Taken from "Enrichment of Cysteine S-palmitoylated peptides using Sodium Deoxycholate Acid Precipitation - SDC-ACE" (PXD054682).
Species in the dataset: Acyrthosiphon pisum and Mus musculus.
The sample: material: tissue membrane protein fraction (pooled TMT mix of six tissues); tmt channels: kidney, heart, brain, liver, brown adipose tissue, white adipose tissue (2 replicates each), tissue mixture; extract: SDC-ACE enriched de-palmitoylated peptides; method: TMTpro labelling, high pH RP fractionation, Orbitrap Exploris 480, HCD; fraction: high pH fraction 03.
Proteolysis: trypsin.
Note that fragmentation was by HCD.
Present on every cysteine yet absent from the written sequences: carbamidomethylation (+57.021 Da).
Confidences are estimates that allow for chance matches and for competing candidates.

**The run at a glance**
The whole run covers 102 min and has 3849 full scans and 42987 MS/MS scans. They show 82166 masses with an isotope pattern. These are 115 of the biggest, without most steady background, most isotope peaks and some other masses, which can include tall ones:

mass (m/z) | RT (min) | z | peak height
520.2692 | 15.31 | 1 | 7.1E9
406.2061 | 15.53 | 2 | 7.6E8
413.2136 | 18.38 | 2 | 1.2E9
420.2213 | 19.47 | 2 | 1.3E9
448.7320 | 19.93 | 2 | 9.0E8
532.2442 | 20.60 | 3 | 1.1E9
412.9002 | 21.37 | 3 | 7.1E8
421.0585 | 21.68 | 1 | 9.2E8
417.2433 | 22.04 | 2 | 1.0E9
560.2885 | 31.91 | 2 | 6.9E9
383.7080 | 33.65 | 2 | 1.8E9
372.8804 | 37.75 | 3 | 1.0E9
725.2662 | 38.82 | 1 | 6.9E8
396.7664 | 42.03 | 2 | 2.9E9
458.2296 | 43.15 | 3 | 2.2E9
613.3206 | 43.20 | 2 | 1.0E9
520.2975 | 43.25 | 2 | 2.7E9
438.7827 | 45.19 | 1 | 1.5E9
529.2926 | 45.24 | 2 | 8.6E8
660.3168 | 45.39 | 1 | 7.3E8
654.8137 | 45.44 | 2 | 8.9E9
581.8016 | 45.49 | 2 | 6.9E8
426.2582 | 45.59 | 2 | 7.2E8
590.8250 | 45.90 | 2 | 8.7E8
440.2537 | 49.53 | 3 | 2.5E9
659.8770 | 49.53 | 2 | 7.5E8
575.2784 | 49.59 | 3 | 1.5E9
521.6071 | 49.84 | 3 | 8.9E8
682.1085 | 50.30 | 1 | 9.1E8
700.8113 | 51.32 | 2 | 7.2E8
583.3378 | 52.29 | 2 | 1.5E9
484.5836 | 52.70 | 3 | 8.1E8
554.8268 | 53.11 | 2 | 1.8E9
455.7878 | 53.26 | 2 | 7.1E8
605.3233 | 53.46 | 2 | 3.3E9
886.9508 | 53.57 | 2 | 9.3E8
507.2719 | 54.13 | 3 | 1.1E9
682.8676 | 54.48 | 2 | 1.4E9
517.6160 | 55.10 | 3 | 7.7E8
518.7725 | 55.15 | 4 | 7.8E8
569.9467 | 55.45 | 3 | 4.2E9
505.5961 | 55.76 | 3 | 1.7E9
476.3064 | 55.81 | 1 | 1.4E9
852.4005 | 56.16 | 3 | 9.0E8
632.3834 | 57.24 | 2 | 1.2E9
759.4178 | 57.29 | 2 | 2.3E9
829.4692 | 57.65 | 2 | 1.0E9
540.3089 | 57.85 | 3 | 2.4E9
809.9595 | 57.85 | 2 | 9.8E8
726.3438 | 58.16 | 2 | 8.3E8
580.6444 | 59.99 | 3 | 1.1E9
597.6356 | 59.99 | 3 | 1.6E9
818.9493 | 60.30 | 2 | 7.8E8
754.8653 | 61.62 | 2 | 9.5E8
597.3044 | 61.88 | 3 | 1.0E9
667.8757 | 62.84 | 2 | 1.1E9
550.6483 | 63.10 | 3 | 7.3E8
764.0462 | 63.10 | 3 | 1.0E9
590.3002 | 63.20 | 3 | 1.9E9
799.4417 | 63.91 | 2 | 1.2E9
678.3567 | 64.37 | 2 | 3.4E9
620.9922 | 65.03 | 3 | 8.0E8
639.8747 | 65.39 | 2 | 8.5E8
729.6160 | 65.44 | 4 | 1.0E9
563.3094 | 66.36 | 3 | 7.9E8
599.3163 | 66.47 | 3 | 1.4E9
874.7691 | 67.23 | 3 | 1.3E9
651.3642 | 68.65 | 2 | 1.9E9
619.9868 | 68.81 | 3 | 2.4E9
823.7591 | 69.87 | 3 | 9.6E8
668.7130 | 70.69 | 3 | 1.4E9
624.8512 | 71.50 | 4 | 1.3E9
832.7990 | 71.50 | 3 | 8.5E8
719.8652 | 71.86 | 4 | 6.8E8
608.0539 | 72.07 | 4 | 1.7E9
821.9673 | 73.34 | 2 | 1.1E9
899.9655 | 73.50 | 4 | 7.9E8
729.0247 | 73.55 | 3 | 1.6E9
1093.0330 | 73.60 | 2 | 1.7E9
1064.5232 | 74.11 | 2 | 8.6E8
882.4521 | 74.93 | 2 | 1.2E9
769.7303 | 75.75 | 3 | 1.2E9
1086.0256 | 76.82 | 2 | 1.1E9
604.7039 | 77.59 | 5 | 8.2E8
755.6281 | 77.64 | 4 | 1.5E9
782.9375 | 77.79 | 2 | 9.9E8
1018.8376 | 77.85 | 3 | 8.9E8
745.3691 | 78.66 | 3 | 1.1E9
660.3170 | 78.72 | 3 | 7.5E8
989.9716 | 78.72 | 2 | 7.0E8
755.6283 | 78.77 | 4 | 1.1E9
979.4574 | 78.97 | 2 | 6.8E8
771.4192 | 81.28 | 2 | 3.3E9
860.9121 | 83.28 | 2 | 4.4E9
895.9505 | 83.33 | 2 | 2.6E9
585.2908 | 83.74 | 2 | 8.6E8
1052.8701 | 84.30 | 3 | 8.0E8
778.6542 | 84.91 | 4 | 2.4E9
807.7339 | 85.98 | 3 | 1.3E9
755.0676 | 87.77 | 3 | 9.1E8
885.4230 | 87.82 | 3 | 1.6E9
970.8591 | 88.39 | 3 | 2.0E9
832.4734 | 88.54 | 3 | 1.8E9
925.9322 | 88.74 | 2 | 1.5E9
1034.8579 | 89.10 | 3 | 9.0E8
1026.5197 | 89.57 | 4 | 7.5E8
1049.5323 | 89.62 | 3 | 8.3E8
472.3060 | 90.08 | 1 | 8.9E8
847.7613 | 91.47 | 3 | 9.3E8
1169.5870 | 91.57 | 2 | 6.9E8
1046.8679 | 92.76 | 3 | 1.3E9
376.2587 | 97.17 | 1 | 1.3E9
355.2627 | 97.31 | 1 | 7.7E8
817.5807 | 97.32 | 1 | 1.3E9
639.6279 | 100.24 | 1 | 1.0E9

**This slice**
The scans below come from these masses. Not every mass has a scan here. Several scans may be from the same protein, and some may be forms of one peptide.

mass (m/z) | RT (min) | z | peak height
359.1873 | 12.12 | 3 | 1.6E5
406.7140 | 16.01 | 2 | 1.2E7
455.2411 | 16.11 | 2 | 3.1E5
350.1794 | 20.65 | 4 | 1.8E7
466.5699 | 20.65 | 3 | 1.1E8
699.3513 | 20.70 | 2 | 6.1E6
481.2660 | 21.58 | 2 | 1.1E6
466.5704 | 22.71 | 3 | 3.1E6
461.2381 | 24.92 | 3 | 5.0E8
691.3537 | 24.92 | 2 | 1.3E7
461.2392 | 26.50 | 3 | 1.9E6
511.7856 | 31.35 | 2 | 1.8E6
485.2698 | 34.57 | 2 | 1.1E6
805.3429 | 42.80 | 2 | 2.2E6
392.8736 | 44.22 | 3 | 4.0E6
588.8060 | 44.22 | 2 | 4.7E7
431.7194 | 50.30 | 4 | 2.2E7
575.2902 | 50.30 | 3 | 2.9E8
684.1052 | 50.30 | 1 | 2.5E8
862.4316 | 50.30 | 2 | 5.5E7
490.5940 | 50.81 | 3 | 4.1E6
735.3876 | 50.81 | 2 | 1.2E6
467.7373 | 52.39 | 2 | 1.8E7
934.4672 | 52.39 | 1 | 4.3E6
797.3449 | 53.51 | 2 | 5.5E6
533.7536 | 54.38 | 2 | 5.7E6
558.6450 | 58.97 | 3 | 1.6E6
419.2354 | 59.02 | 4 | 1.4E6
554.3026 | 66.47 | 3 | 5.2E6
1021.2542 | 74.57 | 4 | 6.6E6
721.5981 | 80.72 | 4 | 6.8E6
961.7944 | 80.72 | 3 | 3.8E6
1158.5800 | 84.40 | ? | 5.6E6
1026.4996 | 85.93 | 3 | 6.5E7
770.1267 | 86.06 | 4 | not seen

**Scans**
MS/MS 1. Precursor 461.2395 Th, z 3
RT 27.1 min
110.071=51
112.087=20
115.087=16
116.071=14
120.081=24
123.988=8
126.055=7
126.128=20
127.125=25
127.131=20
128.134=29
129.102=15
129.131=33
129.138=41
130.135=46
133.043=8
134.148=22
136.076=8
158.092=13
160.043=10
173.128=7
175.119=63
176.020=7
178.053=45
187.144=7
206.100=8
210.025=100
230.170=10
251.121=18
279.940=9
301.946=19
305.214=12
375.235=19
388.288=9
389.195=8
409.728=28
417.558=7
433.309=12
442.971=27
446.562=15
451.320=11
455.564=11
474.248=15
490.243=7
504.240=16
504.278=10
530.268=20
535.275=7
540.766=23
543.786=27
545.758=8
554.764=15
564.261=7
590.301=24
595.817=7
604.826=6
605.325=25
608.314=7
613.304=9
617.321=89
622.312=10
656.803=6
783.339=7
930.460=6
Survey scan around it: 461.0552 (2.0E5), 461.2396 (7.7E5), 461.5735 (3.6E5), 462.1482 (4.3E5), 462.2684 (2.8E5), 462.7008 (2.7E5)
Ranking:
1. MFREGRTETVR (99%)
From: Carnitine O-palmitoyltransferase 1, muscle isoform (Cpt1b, Q924X2)
Annotation:
- 175.119: y1
- 375.235: y3
- 504.278: y4
- 605.325: y5
- 409.728: y7^2
- 474.248: y8^2
- 417.558: y10^3
- 564.261: b4
- 389.195: b6^2
- 504.240: b8^2
- 554.764: b9^2
- 158.092: y1-NH3
- 930.460: y8-NH3
- 543.786: y9-NH3^2
- 617.321: y10-NH3^2
- 545.758: b9-H2O^2
- 251.121: a2
- 455.564: parent-NH3^3
- 490.243: internal-FREG
- 112.087: imm. R-NH3
- 120.081: imm. F

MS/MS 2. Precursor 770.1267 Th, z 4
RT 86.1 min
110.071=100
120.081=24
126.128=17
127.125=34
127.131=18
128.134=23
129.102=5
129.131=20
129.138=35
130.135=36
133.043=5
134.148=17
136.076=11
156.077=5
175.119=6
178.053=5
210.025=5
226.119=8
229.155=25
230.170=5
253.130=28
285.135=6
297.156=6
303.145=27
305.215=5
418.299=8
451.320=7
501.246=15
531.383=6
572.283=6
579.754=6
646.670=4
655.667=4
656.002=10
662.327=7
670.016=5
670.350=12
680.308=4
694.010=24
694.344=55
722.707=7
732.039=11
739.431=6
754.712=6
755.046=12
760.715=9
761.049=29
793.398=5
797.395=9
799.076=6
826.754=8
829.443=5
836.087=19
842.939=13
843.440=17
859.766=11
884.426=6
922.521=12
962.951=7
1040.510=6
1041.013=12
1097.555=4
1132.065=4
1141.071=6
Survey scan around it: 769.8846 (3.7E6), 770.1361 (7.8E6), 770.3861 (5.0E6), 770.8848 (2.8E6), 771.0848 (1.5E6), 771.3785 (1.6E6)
Ranking: not identified

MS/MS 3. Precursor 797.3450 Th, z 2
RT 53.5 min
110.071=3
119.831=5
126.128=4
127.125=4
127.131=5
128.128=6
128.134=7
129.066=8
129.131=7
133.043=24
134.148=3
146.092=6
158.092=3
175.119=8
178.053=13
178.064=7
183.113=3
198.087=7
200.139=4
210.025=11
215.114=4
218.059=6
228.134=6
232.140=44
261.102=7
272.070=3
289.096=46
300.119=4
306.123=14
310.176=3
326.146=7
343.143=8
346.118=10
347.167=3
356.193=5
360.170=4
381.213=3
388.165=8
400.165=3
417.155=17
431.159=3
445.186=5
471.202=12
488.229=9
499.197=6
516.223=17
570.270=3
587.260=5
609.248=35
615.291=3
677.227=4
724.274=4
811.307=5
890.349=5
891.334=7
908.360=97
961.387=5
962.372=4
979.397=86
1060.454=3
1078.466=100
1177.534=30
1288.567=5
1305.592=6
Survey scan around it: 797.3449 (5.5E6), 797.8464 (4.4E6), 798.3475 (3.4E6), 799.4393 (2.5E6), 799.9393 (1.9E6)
Ranking:
1. AGCQVVAPSDMMDGR (99%)
From: Delta-aminolevulinic acid dehydratase (Alad, P10518)
Annotation:
- 175.119: y1
- 232.140: y2
- 347.167: y3
- 609.248: y5
- 724.274: y6
- 811.307: y7
- 908.360: y8
- 979.397: y9
- 1078.466: y10
- 1177.534: y11
- 1305.592: y12
- 129.066: b2
- 289.096: b3
- 417.155: b4
- 516.223: b5
- 615.291: b6
- 158.092: y1-NH3
- 215.114: y2-NH3
- 890.349: y8-H2O
- 891.334: y8-NH3
- 961.387: y9-H2O
- 962.372: y9-NH3
- 1060.454: y10-H2O
- 1288.567: y12-NH3
- 499.197: b5-NH3
- 261.102: a3
- 488.229: a5
- 200.139: internal-QV-CO
- 218.059: internal-GC
- 228.134: internal-QV
- 300.119: internal-PSD
- 346.118: internal-GCQ
- 388.165: internal-CQV
- 431.159: internal-PSDM
- 445.186: internal-GCQV
- 677.227: internal-PSDMMD
- 133.043: imm. C(cam)

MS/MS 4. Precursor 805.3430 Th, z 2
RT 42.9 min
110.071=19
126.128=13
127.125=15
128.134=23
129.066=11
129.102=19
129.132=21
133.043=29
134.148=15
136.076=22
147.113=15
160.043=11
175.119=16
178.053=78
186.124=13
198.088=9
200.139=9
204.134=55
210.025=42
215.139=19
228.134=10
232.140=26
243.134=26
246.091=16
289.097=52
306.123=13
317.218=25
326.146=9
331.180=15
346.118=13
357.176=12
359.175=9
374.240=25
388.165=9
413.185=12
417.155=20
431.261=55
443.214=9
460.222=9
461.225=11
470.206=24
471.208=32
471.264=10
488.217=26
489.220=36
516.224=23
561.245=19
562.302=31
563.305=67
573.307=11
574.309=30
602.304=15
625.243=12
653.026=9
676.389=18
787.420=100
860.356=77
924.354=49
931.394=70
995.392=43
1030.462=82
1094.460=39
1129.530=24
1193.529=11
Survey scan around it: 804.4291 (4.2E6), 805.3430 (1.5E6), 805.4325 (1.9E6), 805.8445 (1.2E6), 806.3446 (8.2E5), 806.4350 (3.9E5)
Ranking:
1. AGCQVVAPSDMM[Oxidation]DGR (50%)
2. AGCQVVAPSDM[Oxidation]MDGR (50%)
Localization is not certain.
From: Delta-aminolevulinic acid dehydratase (Alad, P10518)
Annotation for the leading candidate:
- 175.119: y1
- 232.140: y2
- 625.243: y5
- 924.354: y8
- 995.392: y9
- 1094.460: y10
- 1193.529: y11
- 129.066: b2
- 289.097: b3
- 417.155: b4
- 516.224: b5
- 561.245: y5-CH4SO
- 860.356: y8-CH4SO
- 931.394: y9-CH4SO
- 1030.462: y10-CH4SO
- 1129.530: y11-CH4SO
- 133.043: imm. C(cam)

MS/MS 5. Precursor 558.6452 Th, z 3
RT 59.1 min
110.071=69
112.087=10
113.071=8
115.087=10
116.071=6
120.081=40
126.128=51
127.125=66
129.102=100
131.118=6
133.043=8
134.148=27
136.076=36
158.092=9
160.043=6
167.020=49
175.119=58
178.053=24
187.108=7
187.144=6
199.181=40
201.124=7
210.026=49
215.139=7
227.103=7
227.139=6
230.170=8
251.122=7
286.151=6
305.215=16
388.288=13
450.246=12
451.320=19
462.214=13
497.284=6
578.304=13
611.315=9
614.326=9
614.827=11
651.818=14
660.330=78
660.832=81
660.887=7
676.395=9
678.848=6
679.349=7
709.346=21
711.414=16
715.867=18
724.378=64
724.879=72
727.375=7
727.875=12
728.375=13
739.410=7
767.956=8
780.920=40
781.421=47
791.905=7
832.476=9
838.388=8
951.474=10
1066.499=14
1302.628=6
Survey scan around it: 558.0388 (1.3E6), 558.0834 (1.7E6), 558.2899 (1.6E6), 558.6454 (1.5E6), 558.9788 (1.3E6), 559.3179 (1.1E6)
Ranking:
1. LLKPRDLEMQFQR (99%)
From: Carnitine O-palmitoyltransferase 1, muscle isoform (Cpt1b, Q924X2)
Annotation:
- 175.119: y1
- 450.246: y3
- 578.304: y4
- 709.346: y5
- 838.388: y6
- 951.474: y7
- 1066.499: y8
- 660.330: y10^2
- 724.378: y11^2
- 780.920: y12^2
- 158.092: y1-NH3
- 286.151: y2-NH3
- 1302.628: y10-NH3
- 651.818: y10-NH3^2
- 715.867: y11-NH3^2
- 199.181: a2
- 497.284: internal-KPRD
- 611.315: internal-PRDLE
- 112.087: imm. R-NH3
- 120.081: imm. F
- 660.832: y10^2 M+1
- 724.879: y11^2 M+1
- 781.421: y12^2 M+1

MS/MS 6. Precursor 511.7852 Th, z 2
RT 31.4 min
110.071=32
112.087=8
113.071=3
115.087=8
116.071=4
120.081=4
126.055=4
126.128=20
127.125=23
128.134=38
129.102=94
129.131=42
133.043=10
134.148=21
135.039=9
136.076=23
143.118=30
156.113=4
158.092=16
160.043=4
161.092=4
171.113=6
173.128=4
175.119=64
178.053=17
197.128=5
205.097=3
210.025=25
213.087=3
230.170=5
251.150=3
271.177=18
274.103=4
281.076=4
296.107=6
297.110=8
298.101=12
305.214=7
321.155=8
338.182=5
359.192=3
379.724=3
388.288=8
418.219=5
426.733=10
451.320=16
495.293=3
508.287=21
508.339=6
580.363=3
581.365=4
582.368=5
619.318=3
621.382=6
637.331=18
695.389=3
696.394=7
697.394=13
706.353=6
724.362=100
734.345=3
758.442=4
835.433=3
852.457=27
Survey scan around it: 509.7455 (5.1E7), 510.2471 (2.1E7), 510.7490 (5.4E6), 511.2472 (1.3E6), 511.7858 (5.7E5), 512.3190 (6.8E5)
Ranking:
1. GLKSEGLYR (99%)
From: Beta-chimaerin (Chn2, Q80XD1)
Annotation:
- 175.119: y1
- 338.182: y2
- 508.287: y4
- 637.331: y5
- 724.362: y6
- 852.457: y7
- 426.733: y7^2
- 171.113: b2
- 158.092: y1-NH3
- 321.155: y2-NH3
- 619.318: y5-H2O
- 706.353: y6-H2O
- 835.433: y7-NH3
- 418.219: y7-NH3^2
- 143.118: a2
- 274.103: internal-SEG
- 112.087: imm. R-NH3
- 136.076: imm. Y

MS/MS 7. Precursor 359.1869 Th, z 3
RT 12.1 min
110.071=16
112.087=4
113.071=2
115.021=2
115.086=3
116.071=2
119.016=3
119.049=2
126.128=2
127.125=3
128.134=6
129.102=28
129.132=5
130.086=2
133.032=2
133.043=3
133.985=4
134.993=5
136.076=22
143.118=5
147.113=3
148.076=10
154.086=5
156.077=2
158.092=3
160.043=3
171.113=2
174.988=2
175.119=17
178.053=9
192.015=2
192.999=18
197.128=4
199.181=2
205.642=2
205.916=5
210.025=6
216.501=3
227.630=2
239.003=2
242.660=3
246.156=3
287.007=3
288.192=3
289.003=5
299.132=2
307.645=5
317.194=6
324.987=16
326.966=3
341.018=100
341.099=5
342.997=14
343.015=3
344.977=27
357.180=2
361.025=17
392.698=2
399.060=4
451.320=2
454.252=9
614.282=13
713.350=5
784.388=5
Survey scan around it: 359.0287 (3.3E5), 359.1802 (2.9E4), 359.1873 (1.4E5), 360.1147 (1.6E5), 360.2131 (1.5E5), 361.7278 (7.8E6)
Ranking:
1. YKAVCHAAR (99%)
From: Target of EGR1 protein 1 (Toe1, Q9D2E2)
Annotation:
- 175.119: y1
- 246.156: y2
- 317.194: y3
- 454.252: y4
- 227.630: y4^2
- 614.282: y5
- 307.645: y5^2
- 713.350: y6
- 357.180: y6^2
- 784.388: y7
- 392.698: y7^2
- 158.092: y1-NH3
- 299.132: y5-NH3^2
- 110.071: imm. H
- 112.087: imm. R-NH3
- 133.043: imm. C(cam)
- 136.076: imm. Y

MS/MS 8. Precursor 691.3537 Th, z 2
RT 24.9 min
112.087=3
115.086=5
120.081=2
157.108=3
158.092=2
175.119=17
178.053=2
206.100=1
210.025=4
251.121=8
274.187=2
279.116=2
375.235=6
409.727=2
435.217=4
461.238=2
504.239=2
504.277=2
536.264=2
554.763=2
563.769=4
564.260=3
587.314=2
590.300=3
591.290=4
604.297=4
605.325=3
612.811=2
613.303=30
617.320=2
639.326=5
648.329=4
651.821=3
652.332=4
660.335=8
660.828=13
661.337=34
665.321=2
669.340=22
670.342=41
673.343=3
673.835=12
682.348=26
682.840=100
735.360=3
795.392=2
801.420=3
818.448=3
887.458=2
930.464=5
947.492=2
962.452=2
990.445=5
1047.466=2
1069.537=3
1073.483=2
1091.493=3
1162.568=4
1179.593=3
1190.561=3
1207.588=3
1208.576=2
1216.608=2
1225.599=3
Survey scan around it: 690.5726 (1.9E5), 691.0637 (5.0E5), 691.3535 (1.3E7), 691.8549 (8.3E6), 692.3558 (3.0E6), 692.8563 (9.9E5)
The same neutral mass as scan 1, in a different charge state, but 2 min earlier. The peaks in common include that scan's b4, b8^2, b9^2, y1, y3, y4, y5 and y7^2.
Ranking:
1. MFREGRTETVR (99%)
From: Carnitine O-palmitoyltransferase 1, muscle isoform (Cpt1b, Q924X2)
Annotation:
- 175.119: y1
- 274.187: y2
- 375.235: y3
- 504.277: y4
- 605.325: y5
- 818.448: y7
- 409.727: y7^2
- 947.492: y8
- 279.116: b2
- 435.217: b3
- 564.260: b4
- 504.239: b8^2
- 554.763: b9^2
- 1207.588: b10
- 604.297: b10^2
- 157.108: y1-H2O
- 158.092: y1-NH3
- 587.314: y5-H2O
- 801.420: y7-NH3
- 930.464: y8-NH3
- 617.320: y10-NH3^2
- 990.445: b8-NH3
- 1091.493: b9-NH3
- 1190.561: b10-NH3
- 251.121: a2
- 536.264: a4
- 1179.593: a10
- 682.348: parent-H2O^2
- 682.840: parent-NH3^2
- 112.087: imm. R-NH3
- 120.081: imm. F

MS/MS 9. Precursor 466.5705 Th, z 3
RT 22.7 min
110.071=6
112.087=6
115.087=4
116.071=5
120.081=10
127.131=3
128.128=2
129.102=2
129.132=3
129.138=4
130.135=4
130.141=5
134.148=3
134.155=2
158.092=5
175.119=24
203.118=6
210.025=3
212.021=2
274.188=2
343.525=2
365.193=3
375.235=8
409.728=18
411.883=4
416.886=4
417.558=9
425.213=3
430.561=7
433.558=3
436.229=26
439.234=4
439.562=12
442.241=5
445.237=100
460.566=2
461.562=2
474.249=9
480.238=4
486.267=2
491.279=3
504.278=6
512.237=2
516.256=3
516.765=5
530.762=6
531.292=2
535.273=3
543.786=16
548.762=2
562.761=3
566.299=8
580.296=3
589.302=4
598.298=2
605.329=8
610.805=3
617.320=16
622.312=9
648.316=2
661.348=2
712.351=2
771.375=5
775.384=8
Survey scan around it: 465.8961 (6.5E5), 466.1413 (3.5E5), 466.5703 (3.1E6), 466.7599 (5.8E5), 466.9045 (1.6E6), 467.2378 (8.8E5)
Relative to scan 1, this peptide measures about 15.99 Da heavier. Recurring here: that scan's y1, y3, y4, y5, y7^2, y8^2 and y10^3. Shifted by that mass, divided by the ion's charge: scan 1's b8^2 to 512.237, b9^2 to 562.761.
Ranking:
1. M[Oxidation]FREGRTETVR (99%)
From: Carnitine O-palmitoyltransferase 1, muscle isoform (Cpt1b, Q924X2)
Annotation:
- 175.119: y1
- 274.188: y2
- 375.235: y3
- 504.278: y4
- 605.329: y5
- 409.728: y7^2
- 474.249: y8^2
- 417.558: y10^3
- 512.237: b8^2
- 562.761: b9^2
- 158.092: y1-NH3
- 486.267: y4-H2O
- 543.786: y9-NH3^2
- 617.320: y10-NH3^2
- 516.256: b4-CH4SO
- 445.237: parent-CH4SO^3
- 460.566: parent-H2O^3
- 112.087: imm. R-NH3
- 120.081: imm. F

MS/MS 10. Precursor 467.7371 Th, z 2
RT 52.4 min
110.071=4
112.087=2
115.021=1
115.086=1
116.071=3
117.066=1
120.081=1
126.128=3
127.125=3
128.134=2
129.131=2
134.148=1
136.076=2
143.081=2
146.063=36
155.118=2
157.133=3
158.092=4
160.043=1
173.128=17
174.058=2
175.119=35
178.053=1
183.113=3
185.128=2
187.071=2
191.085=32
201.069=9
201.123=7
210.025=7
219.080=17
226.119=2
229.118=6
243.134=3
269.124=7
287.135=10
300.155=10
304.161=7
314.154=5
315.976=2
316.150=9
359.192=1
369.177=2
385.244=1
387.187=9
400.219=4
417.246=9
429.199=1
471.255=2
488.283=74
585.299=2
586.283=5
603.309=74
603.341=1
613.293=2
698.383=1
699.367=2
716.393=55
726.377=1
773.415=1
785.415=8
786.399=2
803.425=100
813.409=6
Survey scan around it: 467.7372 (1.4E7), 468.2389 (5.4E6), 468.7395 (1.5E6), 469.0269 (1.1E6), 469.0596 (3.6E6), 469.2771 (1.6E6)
Ranking:
1. MSLDAIER (99%)
From: Carnitine O-palmitoyltransferase 1, muscle isoform (Cpt1b, Q924X2)
Annotation:
- 175.119: y1
- 304.161: y2
- 417.246: y3
- 488.283: y4
- 603.309: y5
- 716.393: y6
- 803.425: y7
- 219.080: b2
- 158.092: y1-NH3
- 287.135: y2-NH3
- 400.219: y3-NH3
- 471.255: y4-NH3
- 585.299: y5-H2O
- 586.283: y5-NH3
- 698.383: y6-H2O
- 699.367: y6-NH3
- 785.415: y7-H2O
- 786.399: y7-NH3
- 201.069: b2-H2O
- 314.154: b3-H2O
- 191.085: a2
- 157.133: internal-AI-CO
- 173.128: internal-SL-CO
- 183.113: internal-SL-H2O
- 185.128: internal-AI
- 187.071: internal-DA
- 201.123: internal-SL
- 229.118: internal-LD
- 243.134: internal-IE
- 300.155: internal-LDA
- 316.150: internal-SLD
- 387.187: internal-SLDA
- 429.199: internal-DAIE
- 112.087: imm. R-NH3

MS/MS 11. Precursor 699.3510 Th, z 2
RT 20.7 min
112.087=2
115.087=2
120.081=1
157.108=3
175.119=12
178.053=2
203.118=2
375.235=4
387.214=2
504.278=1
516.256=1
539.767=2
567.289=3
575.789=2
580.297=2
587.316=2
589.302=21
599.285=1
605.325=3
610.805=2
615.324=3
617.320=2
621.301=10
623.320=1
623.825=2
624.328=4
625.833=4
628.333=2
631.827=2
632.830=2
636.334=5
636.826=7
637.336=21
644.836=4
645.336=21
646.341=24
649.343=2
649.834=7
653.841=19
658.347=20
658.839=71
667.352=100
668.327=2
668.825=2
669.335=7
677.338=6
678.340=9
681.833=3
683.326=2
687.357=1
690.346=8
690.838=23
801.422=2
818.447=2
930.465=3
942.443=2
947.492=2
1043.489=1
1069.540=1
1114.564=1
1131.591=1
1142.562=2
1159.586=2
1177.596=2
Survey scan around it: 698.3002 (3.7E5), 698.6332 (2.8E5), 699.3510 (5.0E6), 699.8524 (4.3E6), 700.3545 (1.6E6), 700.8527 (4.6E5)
Same neutral mass as scan 9, in a different charge state, but 2 min earlier. Shared peaks include that scan's y1, y3, y4 and y5.
Ranking:
1. M[Oxidation]FREGRTETVR (90%)
From: Carnitine O-palmitoyltransferase 1, muscle isoform (Cpt1b, Q924X2)
Annotation:
- 175.119: y1
- 375.235: y3
- 504.278: y4
- 605.325: y5
- 818.447: y7
- 947.492: y8
- 625.833: y10^2
- 157.108: y1-H2O
- 587.316: y5-H2O
- 801.422: y7-NH3
- 930.465: y8-NH3
- 617.320: y10-NH3^2
- 387.214: b3-CH4SO
- 516.256: b4-CH4SO
- 1159.586: b10-CH4SO
- 667.352: parent-CH4SO^2
- 690.346: parent-H2O^2
- 690.838: parent-NH3^2
- 112.087: imm. R-NH3
- 120.081: imm. F

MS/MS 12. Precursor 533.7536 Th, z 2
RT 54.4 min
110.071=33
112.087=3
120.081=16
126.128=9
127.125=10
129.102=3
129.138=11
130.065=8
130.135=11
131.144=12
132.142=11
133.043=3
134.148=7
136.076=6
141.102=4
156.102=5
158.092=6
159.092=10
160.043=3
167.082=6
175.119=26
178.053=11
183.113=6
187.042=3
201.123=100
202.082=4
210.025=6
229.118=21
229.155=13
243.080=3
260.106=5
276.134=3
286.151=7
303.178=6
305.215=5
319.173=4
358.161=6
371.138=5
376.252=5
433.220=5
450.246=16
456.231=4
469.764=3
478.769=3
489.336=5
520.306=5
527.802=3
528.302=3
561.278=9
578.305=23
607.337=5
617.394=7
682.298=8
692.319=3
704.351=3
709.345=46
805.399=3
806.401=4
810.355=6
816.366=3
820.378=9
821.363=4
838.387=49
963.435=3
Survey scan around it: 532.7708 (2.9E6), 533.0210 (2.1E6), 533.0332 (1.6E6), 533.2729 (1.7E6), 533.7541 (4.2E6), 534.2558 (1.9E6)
Relative to scan 5, the neutral mass is about 607.42 Da lighter. The peaks in common include scan 5's y1, y3, y4, y5 and y6.
Ranking:
1. DLEMQFQR (99%)
From: Carnitine O-palmitoyltransferase 1, muscle isoform (Cpt1b, Q924X2)
Annotation:
- 175.119: y1
- 303.178: y2
- 450.246: y3
- 578.305: y4
- 709.345: y5
- 838.387: y6
- 229.118: b2
- 358.161: b3
- 158.092: y1-NH3
- 286.151: y2-NH3
- 433.220: y3-NH3
- 561.278: y4-NH3
- 692.319: y5-NH3
- 820.378: y6-H2O
- 821.363: y6-NH3
- 201.123: a2
- 260.106: internal-MQ
- 276.134: internal-QF
- 112.087: imm. R-NH3
- 120.081: imm. F

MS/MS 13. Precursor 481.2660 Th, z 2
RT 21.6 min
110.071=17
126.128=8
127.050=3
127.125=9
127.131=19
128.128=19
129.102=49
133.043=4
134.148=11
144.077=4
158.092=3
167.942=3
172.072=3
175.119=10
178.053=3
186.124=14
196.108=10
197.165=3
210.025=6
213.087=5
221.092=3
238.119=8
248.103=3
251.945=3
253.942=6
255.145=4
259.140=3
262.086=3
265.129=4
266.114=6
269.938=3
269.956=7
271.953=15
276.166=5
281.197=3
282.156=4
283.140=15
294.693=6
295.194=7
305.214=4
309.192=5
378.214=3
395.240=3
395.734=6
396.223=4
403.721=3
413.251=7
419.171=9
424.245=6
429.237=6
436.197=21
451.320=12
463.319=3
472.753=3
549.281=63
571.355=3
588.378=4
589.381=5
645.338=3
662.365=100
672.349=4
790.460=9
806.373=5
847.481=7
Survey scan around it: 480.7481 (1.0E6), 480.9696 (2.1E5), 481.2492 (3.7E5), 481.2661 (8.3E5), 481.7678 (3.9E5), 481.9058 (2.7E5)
Ranking:
1. NGKLLCTR (99%)
From: Serine peptidase inhibitor, Kazal type 5 (Spink5, Q148R4)
Annotation:
- 175.119: y1
- 276.166: y2
- 436.197: y3
- 549.281: y4
- 662.365: y5
- 790.460: y6
- 395.734: y6^2
- 847.481: y7
- 424.245: y7^2
- 172.072: b2
- 413.251: b4
- 158.092: y1-NH3
- 259.140: y2-NH3
- 419.171: y3-NH3
- 645.338: y5-NH3
- 282.156: b3-H2O
- 283.140: b3-NH3
- 395.240: b4-H2O
- 396.223: b4-NH3
- 144.077: a2
- 472.753: parent-NH3^2
- 186.124: internal-GK
- 262.086: internal-CT
- 133.043: imm. C(cam)

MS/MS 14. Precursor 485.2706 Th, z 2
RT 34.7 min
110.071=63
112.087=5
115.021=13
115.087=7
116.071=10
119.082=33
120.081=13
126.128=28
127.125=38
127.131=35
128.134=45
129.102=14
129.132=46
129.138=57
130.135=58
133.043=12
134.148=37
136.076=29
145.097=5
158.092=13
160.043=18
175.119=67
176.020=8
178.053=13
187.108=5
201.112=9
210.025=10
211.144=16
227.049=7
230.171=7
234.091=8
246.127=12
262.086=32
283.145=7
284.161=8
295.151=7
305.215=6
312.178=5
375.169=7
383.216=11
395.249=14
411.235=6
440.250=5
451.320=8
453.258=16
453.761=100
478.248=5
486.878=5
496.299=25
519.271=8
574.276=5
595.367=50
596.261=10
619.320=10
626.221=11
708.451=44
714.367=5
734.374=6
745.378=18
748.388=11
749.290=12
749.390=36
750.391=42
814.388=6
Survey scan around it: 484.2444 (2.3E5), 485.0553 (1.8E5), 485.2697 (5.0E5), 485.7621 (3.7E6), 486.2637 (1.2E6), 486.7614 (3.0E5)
Ranking:
1. TCIVIAHR (99%)
From: Phosphatidylcholine translocator ABCB4 (Abcb4, P21440) (or a close relative)
Annotation:
- 175.119: y1
- 312.178: y2
- 383.216: y3
- 496.299: y4
- 595.367: y5
- 708.451: y6
- 262.086: b2
- 375.169: b3
- 158.092: y1-NH3
- 295.151: y2-NH3
- 234.091: a2
- 110.071: imm. H
- 112.087: imm. R-NH3
- 133.043: imm. C(cam)

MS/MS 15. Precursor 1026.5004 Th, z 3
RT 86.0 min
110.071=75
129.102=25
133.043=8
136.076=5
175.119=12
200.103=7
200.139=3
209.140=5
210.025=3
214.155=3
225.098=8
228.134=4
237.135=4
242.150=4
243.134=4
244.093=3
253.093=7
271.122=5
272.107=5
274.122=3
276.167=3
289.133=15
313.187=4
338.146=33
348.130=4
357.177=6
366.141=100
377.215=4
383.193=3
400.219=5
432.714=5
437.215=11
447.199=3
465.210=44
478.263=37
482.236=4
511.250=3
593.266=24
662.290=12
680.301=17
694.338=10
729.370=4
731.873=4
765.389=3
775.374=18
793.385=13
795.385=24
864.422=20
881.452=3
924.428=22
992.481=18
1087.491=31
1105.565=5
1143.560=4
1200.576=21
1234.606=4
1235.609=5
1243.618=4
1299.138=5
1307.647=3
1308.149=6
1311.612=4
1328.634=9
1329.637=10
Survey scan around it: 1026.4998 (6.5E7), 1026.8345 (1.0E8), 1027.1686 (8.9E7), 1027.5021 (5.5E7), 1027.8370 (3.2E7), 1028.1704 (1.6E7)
Ranking:
1. [Acetyl]-ADHVQSLAQLENLCKQLYETTDTTTR (99%)
From: Exportin-7 (Xpo7, Q9EPK7)
Annotation:
- 175.119: y1
- 276.167: y2
- 377.215: y3
- 478.263: y4
- 694.338: y6
- 795.385: y7
- 924.428: y8
- 1087.491: y9
- 1200.576: y10
- 1328.634: y11
- 366.141: b3
- 465.210: b4
- 593.266: b5
- 680.301: b6
- 793.385: b7
- 864.422: b8
- 432.714: b8^2
- 992.481: b9
- 1105.565: b10
- 1234.606: b11
- 1311.612: y11-NH3
- 348.130: b3-H2O
- 447.199: b4-H2O
- 662.290: b6-H2O
- 775.374: b7-H2O
- 338.146: a3
- 437.215: a4
- 765.389: a7
- 200.103: internal-AQ
- 200.139: internal-VQ-CO
- 209.140: internal-HV-CO
- 214.155: internal-QL-CO
- 225.098: internal-DH-CO
- 228.134: internal-VQ
- 237.135: internal-HV
- 242.150: internal-QL
- 243.134: internal-LE
- 244.093: internal-EN
- 253.093: internal-DH
- 274.122: internal-LC
- 289.133: internal-CK
- 313.187: internal-LAQ
- 357.177: internal-LEN
- 400.219: internal-QSLA
- 110.071: imm. H
- 133.043: imm. C(cam)
- 136.076: imm. Y
- 1235.609: b11 M+1
- 1329.637: y11 M+1

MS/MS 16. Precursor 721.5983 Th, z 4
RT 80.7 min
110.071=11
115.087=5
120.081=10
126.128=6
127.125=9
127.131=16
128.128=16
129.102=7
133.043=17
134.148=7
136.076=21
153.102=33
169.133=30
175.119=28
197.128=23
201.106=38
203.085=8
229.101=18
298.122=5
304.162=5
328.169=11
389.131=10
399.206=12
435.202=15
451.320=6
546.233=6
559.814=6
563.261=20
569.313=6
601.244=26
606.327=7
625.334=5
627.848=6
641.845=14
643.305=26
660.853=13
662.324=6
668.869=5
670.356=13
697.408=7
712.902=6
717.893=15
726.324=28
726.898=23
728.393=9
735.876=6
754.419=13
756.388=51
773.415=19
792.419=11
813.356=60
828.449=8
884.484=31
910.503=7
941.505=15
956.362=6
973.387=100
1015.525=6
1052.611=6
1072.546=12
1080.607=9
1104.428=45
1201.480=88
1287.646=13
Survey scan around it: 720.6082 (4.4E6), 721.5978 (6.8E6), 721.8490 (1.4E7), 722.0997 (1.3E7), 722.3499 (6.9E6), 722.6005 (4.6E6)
Ranking:
1. LDREEIKPVMALGMVPMCSYQMER (99%)
From: Carnitine O-palmitoyltransferase 1, muscle isoform (Cpt1b, Q924X2)
Annotation:
- 175.119: y1
- 304.162: y2
- 435.202: y3
- 563.261: y4
- 726.324: y5
- 813.356: y6
- 973.387: y7
- 1104.428: y8
- 1201.480: y9
- 601.244: y9^2
- 643.305: b5
- 756.388: b6
- 884.484: b7
- 1080.607: b9
- 606.327: b10^2
- 641.845: b11^2
- 726.898: b13^2
- 792.419: b14^2
- 546.233: y4-NH3
- 956.362: y7-NH3
- 717.893: b13-H2O^2
- 728.393: a6
- 1052.611: a9
- 169.133: internal-PV-CO
- 197.128: internal-PV
- 201.106: internal-PM-CO
- 203.085: internal-MA
- 229.101: internal-PM
- 328.169: internal-PVM
- 389.131: internal-PMC
- 399.206: internal-PVMA
- 569.313: internal-PVMALG
- 133.043: imm. C(cam)
- 136.076: imm. Y

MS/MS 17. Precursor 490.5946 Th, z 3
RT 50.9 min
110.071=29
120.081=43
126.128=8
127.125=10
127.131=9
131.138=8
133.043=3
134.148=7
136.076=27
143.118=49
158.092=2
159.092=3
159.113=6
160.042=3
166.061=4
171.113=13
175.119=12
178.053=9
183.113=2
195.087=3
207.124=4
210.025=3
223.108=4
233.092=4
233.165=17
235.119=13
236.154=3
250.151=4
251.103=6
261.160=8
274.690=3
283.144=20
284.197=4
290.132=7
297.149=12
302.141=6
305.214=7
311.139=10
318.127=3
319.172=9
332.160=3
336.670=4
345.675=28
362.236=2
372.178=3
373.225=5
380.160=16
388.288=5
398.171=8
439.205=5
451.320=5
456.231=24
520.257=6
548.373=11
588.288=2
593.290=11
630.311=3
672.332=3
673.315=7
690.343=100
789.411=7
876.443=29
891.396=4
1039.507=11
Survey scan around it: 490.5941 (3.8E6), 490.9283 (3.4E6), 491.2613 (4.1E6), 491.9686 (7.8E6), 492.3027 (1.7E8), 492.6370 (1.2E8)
Ranking:
1. GIIFYSVPHHGSR (99%)
From: Protein SERAC1 (Serac1, Q3U213)
Annotation:
- 175.119: y1
- 319.172: y3
- 456.231: y4
- 593.290: y5
- 297.149: y5^2
- 690.343: y6
- 345.675: y6^2
- 789.411: y7
- 876.443: y8
- 1039.507: y9
- 520.257: y9^2
- 171.113: b2
- 284.197: b3
- 158.092: y1-NH3
- 439.205: y4-NH3
- 672.332: y6-H2O
- 673.315: y6-NH3
- 336.670: y6-H2O^2
- 143.118: a2
- 195.087: internal-HG
- 207.124: internal-PH-CO
- 223.108: internal-YS-CO
- 233.092: internal-YS-H2O
- 233.165: internal-IF-CO
- 235.119: internal-PH
- 251.103: internal-YS
- 261.160: internal-IF
- 283.144: internal-FY-CO
- 311.139: internal-FY
- 372.178: internal-PHH
- 380.160: internal-FYS-H2O
- 398.171: internal-FYS
- 110.071: imm. H
- 120.081: imm. F
- 136.076: imm. Y

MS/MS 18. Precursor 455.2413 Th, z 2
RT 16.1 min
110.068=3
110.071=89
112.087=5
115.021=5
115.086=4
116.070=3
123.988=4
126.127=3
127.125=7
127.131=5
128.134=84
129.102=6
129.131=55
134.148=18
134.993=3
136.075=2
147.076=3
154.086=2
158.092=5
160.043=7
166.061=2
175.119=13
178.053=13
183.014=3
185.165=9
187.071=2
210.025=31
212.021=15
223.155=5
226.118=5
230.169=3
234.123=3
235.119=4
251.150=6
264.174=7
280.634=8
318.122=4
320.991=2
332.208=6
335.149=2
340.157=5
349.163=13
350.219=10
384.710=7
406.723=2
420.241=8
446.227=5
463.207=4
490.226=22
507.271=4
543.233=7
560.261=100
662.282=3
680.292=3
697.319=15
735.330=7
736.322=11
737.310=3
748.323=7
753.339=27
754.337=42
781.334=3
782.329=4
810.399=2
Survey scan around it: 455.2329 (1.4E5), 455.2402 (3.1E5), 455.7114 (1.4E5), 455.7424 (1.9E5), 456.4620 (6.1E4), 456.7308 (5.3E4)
Ranking:
1. VLHPQCR (99%)
From: Protein SERAC1 (Serac1, Q3U213)
Annotation:
- 175.119: y1
- 335.149: y2
- 463.207: y3
- 560.261: y4
- 280.634: y4^2
- 697.319: y5
- 349.163: y5^2
- 810.399: y6
- 350.219: b3
- 158.092: y1-NH3
- 318.122: y2-NH3
- 543.233: y4-NH3
- 680.292: y5-NH3
- 332.208: b3-H2O
- 185.165: a2
- 110.071: imm. H
- 112.087: imm. R-NH3

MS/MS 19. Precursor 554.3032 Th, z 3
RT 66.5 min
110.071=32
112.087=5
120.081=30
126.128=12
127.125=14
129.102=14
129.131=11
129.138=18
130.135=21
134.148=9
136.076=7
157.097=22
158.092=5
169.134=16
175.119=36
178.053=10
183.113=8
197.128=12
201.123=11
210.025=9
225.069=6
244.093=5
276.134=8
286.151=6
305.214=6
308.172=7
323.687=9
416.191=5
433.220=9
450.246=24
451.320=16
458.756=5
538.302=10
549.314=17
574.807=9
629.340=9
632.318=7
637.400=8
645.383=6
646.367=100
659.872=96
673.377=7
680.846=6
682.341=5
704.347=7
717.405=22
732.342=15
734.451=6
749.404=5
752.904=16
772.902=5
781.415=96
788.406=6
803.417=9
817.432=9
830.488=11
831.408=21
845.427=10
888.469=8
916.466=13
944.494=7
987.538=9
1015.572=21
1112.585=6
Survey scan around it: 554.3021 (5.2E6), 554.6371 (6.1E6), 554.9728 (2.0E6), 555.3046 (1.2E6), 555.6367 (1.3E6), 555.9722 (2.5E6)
Ranking:
1. VGADFRGQLAPVFQR (99%)
From: Conserved oligomeric Golgi complex subunit 8 (Cog8, Q9JJA2)
Annotation:
- 175.119: y1
- 450.246: y3
- 549.314: y4
- 646.367: y5
- 323.687: y5^2
- 717.405: y6
- 830.488: y7
- 1015.572: y9
- 659.872: y11^2
- 752.904: y13^2
- 781.415: y14^2
- 157.097: b2
- 831.408: b8
- 944.494: b9
- 1112.585: b11
- 158.092: y1-NH3
- 286.151: y2-NH3
- 433.220: y3-NH3
- 629.340: y5-NH3
- 772.902: y14-NH3^2
- 129.102: a2
- 803.417: a8
- 169.134: internal-PV-CO
- 197.128: internal-PV
- 244.093: internal-GAD
- 276.134: internal-FQ
- 112.087: imm. R-NH3
- 120.081: imm. F

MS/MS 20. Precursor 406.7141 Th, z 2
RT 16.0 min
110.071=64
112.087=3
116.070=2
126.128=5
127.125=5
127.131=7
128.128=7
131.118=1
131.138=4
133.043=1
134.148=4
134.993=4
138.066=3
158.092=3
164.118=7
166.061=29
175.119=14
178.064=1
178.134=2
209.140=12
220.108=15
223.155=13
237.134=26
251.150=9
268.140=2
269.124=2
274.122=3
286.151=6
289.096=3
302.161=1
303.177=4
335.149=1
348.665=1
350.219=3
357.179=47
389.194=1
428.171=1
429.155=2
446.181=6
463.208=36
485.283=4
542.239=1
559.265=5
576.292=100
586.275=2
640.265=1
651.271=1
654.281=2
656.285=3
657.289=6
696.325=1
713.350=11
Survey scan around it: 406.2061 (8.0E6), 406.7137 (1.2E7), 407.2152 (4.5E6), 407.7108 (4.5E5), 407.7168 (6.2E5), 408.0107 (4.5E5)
Ranking: unknown

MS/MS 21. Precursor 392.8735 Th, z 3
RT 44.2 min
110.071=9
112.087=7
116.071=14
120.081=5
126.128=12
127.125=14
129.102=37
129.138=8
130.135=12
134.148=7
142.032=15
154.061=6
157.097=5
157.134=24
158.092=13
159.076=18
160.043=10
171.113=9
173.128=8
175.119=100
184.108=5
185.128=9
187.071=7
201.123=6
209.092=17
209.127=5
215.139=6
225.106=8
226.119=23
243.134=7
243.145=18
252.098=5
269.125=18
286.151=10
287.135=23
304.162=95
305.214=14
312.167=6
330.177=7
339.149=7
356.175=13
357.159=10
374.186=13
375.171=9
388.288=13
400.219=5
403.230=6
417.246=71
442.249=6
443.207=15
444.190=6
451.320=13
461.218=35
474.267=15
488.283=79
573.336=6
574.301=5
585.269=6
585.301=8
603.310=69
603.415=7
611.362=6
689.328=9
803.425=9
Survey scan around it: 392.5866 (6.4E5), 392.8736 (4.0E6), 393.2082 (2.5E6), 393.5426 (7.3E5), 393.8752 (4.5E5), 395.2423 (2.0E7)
Compared with scan 10, the neutral mass is about 242.14 Da heavier. Shared peaks include scan 10's y1, y2, y3, y4, y5 and y7. Moved by the same mass: scan 10's b2 to 461.218 (b4 here).
Ranking:
1. NKMSLDAIER (99%)
From: Carnitine O-palmitoyltransferase 1, muscle isoform (Cpt1b, Q924X2)
Annotation:
- 175.119: y1
- 304.162: y2
- 417.246: y3
- 209.127: y3^2
- 488.283: y4
- 603.310: y5
- 803.425: y7
- 243.145: b2
- 374.186: b3
- 461.218: b4
- 574.301: b5
- 689.328: b6
- 158.092: y1-NH3
- 286.151: y2-H2O
- 287.135: y2-NH3
- 400.219: y3-NH3
- 585.301: y5-H2O
- 226.119: b2-NH3
- 356.175: b3-H2O
- 357.159: b3-NH3
- 443.207: b4-H2O
- 444.190: b4-NH3
- 157.134: internal-AI-CO
- 159.076: internal-DA-CO
- 173.128: internal-SL-CO
- 185.128: internal-AI
- 187.071: internal-DA
- 201.123: internal-SL
- 215.139: internal-IE-CO
- 243.134: internal-IE
- 112.087: imm. R-NH3

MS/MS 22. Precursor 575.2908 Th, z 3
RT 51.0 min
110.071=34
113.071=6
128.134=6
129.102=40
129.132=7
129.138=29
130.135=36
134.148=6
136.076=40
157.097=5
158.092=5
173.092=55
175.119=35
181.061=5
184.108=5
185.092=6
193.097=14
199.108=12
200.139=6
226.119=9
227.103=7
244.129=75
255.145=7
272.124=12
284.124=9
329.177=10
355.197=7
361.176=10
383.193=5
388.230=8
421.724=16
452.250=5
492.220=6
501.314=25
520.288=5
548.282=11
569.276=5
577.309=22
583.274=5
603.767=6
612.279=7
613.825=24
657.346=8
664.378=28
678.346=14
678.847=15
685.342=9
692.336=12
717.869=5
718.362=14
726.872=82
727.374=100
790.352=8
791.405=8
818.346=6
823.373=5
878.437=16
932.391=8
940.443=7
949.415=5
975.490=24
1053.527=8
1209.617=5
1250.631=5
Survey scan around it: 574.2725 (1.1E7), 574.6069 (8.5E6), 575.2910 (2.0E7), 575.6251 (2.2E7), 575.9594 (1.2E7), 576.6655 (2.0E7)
Ranking:
1. GYDRYYNKYINVR (99%)
From: ATP synthase F(0) complex subunit f, mitochondrial (Atp5mf, P56135)
Annotation:
- 175.119: y1
- 388.230: y3
- 501.314: y4
- 664.378: y5
- 492.220: b4
- 818.346: b6
- 932.391: b7
- 612.279: b9^2
- 158.092: y1-NH3
- 603.767: b9-NH3^2
- 193.097: a2
- 790.352: a6
- 136.076: imm. Y

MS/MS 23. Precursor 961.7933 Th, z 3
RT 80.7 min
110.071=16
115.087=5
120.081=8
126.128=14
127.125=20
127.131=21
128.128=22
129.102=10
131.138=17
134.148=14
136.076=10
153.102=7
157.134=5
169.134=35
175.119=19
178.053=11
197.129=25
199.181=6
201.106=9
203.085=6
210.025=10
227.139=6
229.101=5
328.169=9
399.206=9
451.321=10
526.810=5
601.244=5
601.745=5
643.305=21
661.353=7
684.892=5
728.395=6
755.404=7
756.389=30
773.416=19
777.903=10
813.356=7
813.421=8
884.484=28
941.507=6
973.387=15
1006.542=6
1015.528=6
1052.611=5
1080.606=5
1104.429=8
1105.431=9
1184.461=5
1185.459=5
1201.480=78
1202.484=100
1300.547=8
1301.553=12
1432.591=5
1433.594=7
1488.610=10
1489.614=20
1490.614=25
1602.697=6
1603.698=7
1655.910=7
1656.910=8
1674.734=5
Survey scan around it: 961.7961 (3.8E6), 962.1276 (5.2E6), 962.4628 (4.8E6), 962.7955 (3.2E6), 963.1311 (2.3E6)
The same neutral mass as scan 16, in a different charge state and at about the same time. The peaks in common include that scan's b7, b9, y1, y6, y7, y8, y9 and y9^2.
Ranking:
1. LDREEIKPVMALGMVPMCSYQMER (90%)
From: Carnitine O-palmitoyltransferase 1, muscle isoform (Cpt1b, Q924X2)
Annotation:
- 175.119: y1
- 813.356: y6
- 973.387: y7
- 1104.429: y8
- 1201.480: y9
- 601.244: y9^2
- 1300.547: y10
- 1488.610: y12
- 643.305: b5
- 756.389: b6
- 884.484: b7
- 1080.606: b9
- 1184.461: y9-NH3
- 728.395: a6
- 1052.611: a9
- 328.169: internal-PVM
- 399.206: internal-PVMA
- 136.076: imm. Y
- 601.745: y9^2 M+1
- 1105.431: y8 M+1
- 1185.459: y9-NH3 M+1
- 1202.484: y9 M+1
- 1301.553: y10 M+1

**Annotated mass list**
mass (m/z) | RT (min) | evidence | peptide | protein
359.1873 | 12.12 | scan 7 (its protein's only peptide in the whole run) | YKAVCHAAR | Toe1 (rests on one peptide)
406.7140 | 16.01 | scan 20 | unknown | -
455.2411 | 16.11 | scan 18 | VLHPQCR | Serac1
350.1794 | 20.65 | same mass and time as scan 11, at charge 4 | M[Oxidation]FREGRTETVR | Cpt1b
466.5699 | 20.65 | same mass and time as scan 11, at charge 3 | M[Oxidation]FREGRTETVR | Cpt1b
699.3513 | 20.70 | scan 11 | M[Oxidation]FREGRTETVR | Cpt1b
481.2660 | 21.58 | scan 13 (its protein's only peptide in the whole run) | NGKLLCTR | Spink5 (rests on one peptide)
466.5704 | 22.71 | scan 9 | M[Oxidation]FREGRTETVR | Cpt1b
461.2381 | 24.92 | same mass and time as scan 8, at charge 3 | MFREGRTETVR | Cpt1b
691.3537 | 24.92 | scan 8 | MFREGRTETVR | Cpt1b
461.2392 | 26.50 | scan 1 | MFREGRTETVR | Cpt1b
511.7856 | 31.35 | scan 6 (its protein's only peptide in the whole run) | GLKSEGLYR | Chn2 (rests on one peptide)
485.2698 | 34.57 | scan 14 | TCIVIAHR | Abcb4 (or a close relative)
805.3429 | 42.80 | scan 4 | AGCQVVAPSDMM[Oxidation]DGR (site uncertain) | Alad
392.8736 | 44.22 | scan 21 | NKMSLDAIER | Cpt1b
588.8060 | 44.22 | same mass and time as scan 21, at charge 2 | NKMSLDAIER | Cpt1b
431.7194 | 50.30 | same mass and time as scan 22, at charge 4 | GYDRYYNKYINVR | Atp5mf
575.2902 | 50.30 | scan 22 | GYDRYYNKYINVR | Atp5mf
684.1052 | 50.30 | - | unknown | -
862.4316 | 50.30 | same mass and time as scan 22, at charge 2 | GYDRYYNKYINVR | Atp5mf
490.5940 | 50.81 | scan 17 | GIIFYSVPHHGSR | Serac1
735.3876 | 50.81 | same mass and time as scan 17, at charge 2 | GIIFYSVPHHGSR | Serac1
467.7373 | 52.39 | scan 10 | MSLDAIER | Cpt1b
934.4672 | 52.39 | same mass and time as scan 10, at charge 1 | MSLDAIER | Cpt1b
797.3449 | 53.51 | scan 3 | AGCQVVAPSDMMDGR | Alad
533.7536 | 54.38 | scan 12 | DLEMQFQR | Cpt1b
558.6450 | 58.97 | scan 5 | LLKPRDLEMQFQR | Cpt1b
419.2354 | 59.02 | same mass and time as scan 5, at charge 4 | LLKPRDLEMQFQR | Cpt1b
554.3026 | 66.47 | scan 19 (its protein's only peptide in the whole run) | VGADFRGQLAPVFQR | Cog8 (rests on one peptide)
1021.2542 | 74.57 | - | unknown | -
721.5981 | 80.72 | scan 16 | LDREEIKPVMALGMVPMCSYQMER | Cpt1b
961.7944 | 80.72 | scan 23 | LDREEIKPVMALGMVPMCSYQMER | Cpt1b
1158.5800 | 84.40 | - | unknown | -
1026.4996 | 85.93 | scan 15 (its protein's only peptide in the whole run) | [Acetyl]-ADHVQSLAQLENLCKQLYETTDTTTR | Xpo7 (rests on one peptide)
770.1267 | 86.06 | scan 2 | unknown | -

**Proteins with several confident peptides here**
- Scans 1, 5, 8, 9, 10, 11, 12, 16, 21 and 23: 6 peptides of Carnitine O-palmitoyltransferase 1, muscle isoform (Cpt1b, Q924X2). These scans cover residues 288-311, 354-366, 405-414 and 596-606 of its 772 residues.
- Scans 17 and 18: 2 peptides of Protein SERAC1 (Serac1, Q3U213). These scans cover residues 381-387 and 526-538 of its 654 residues.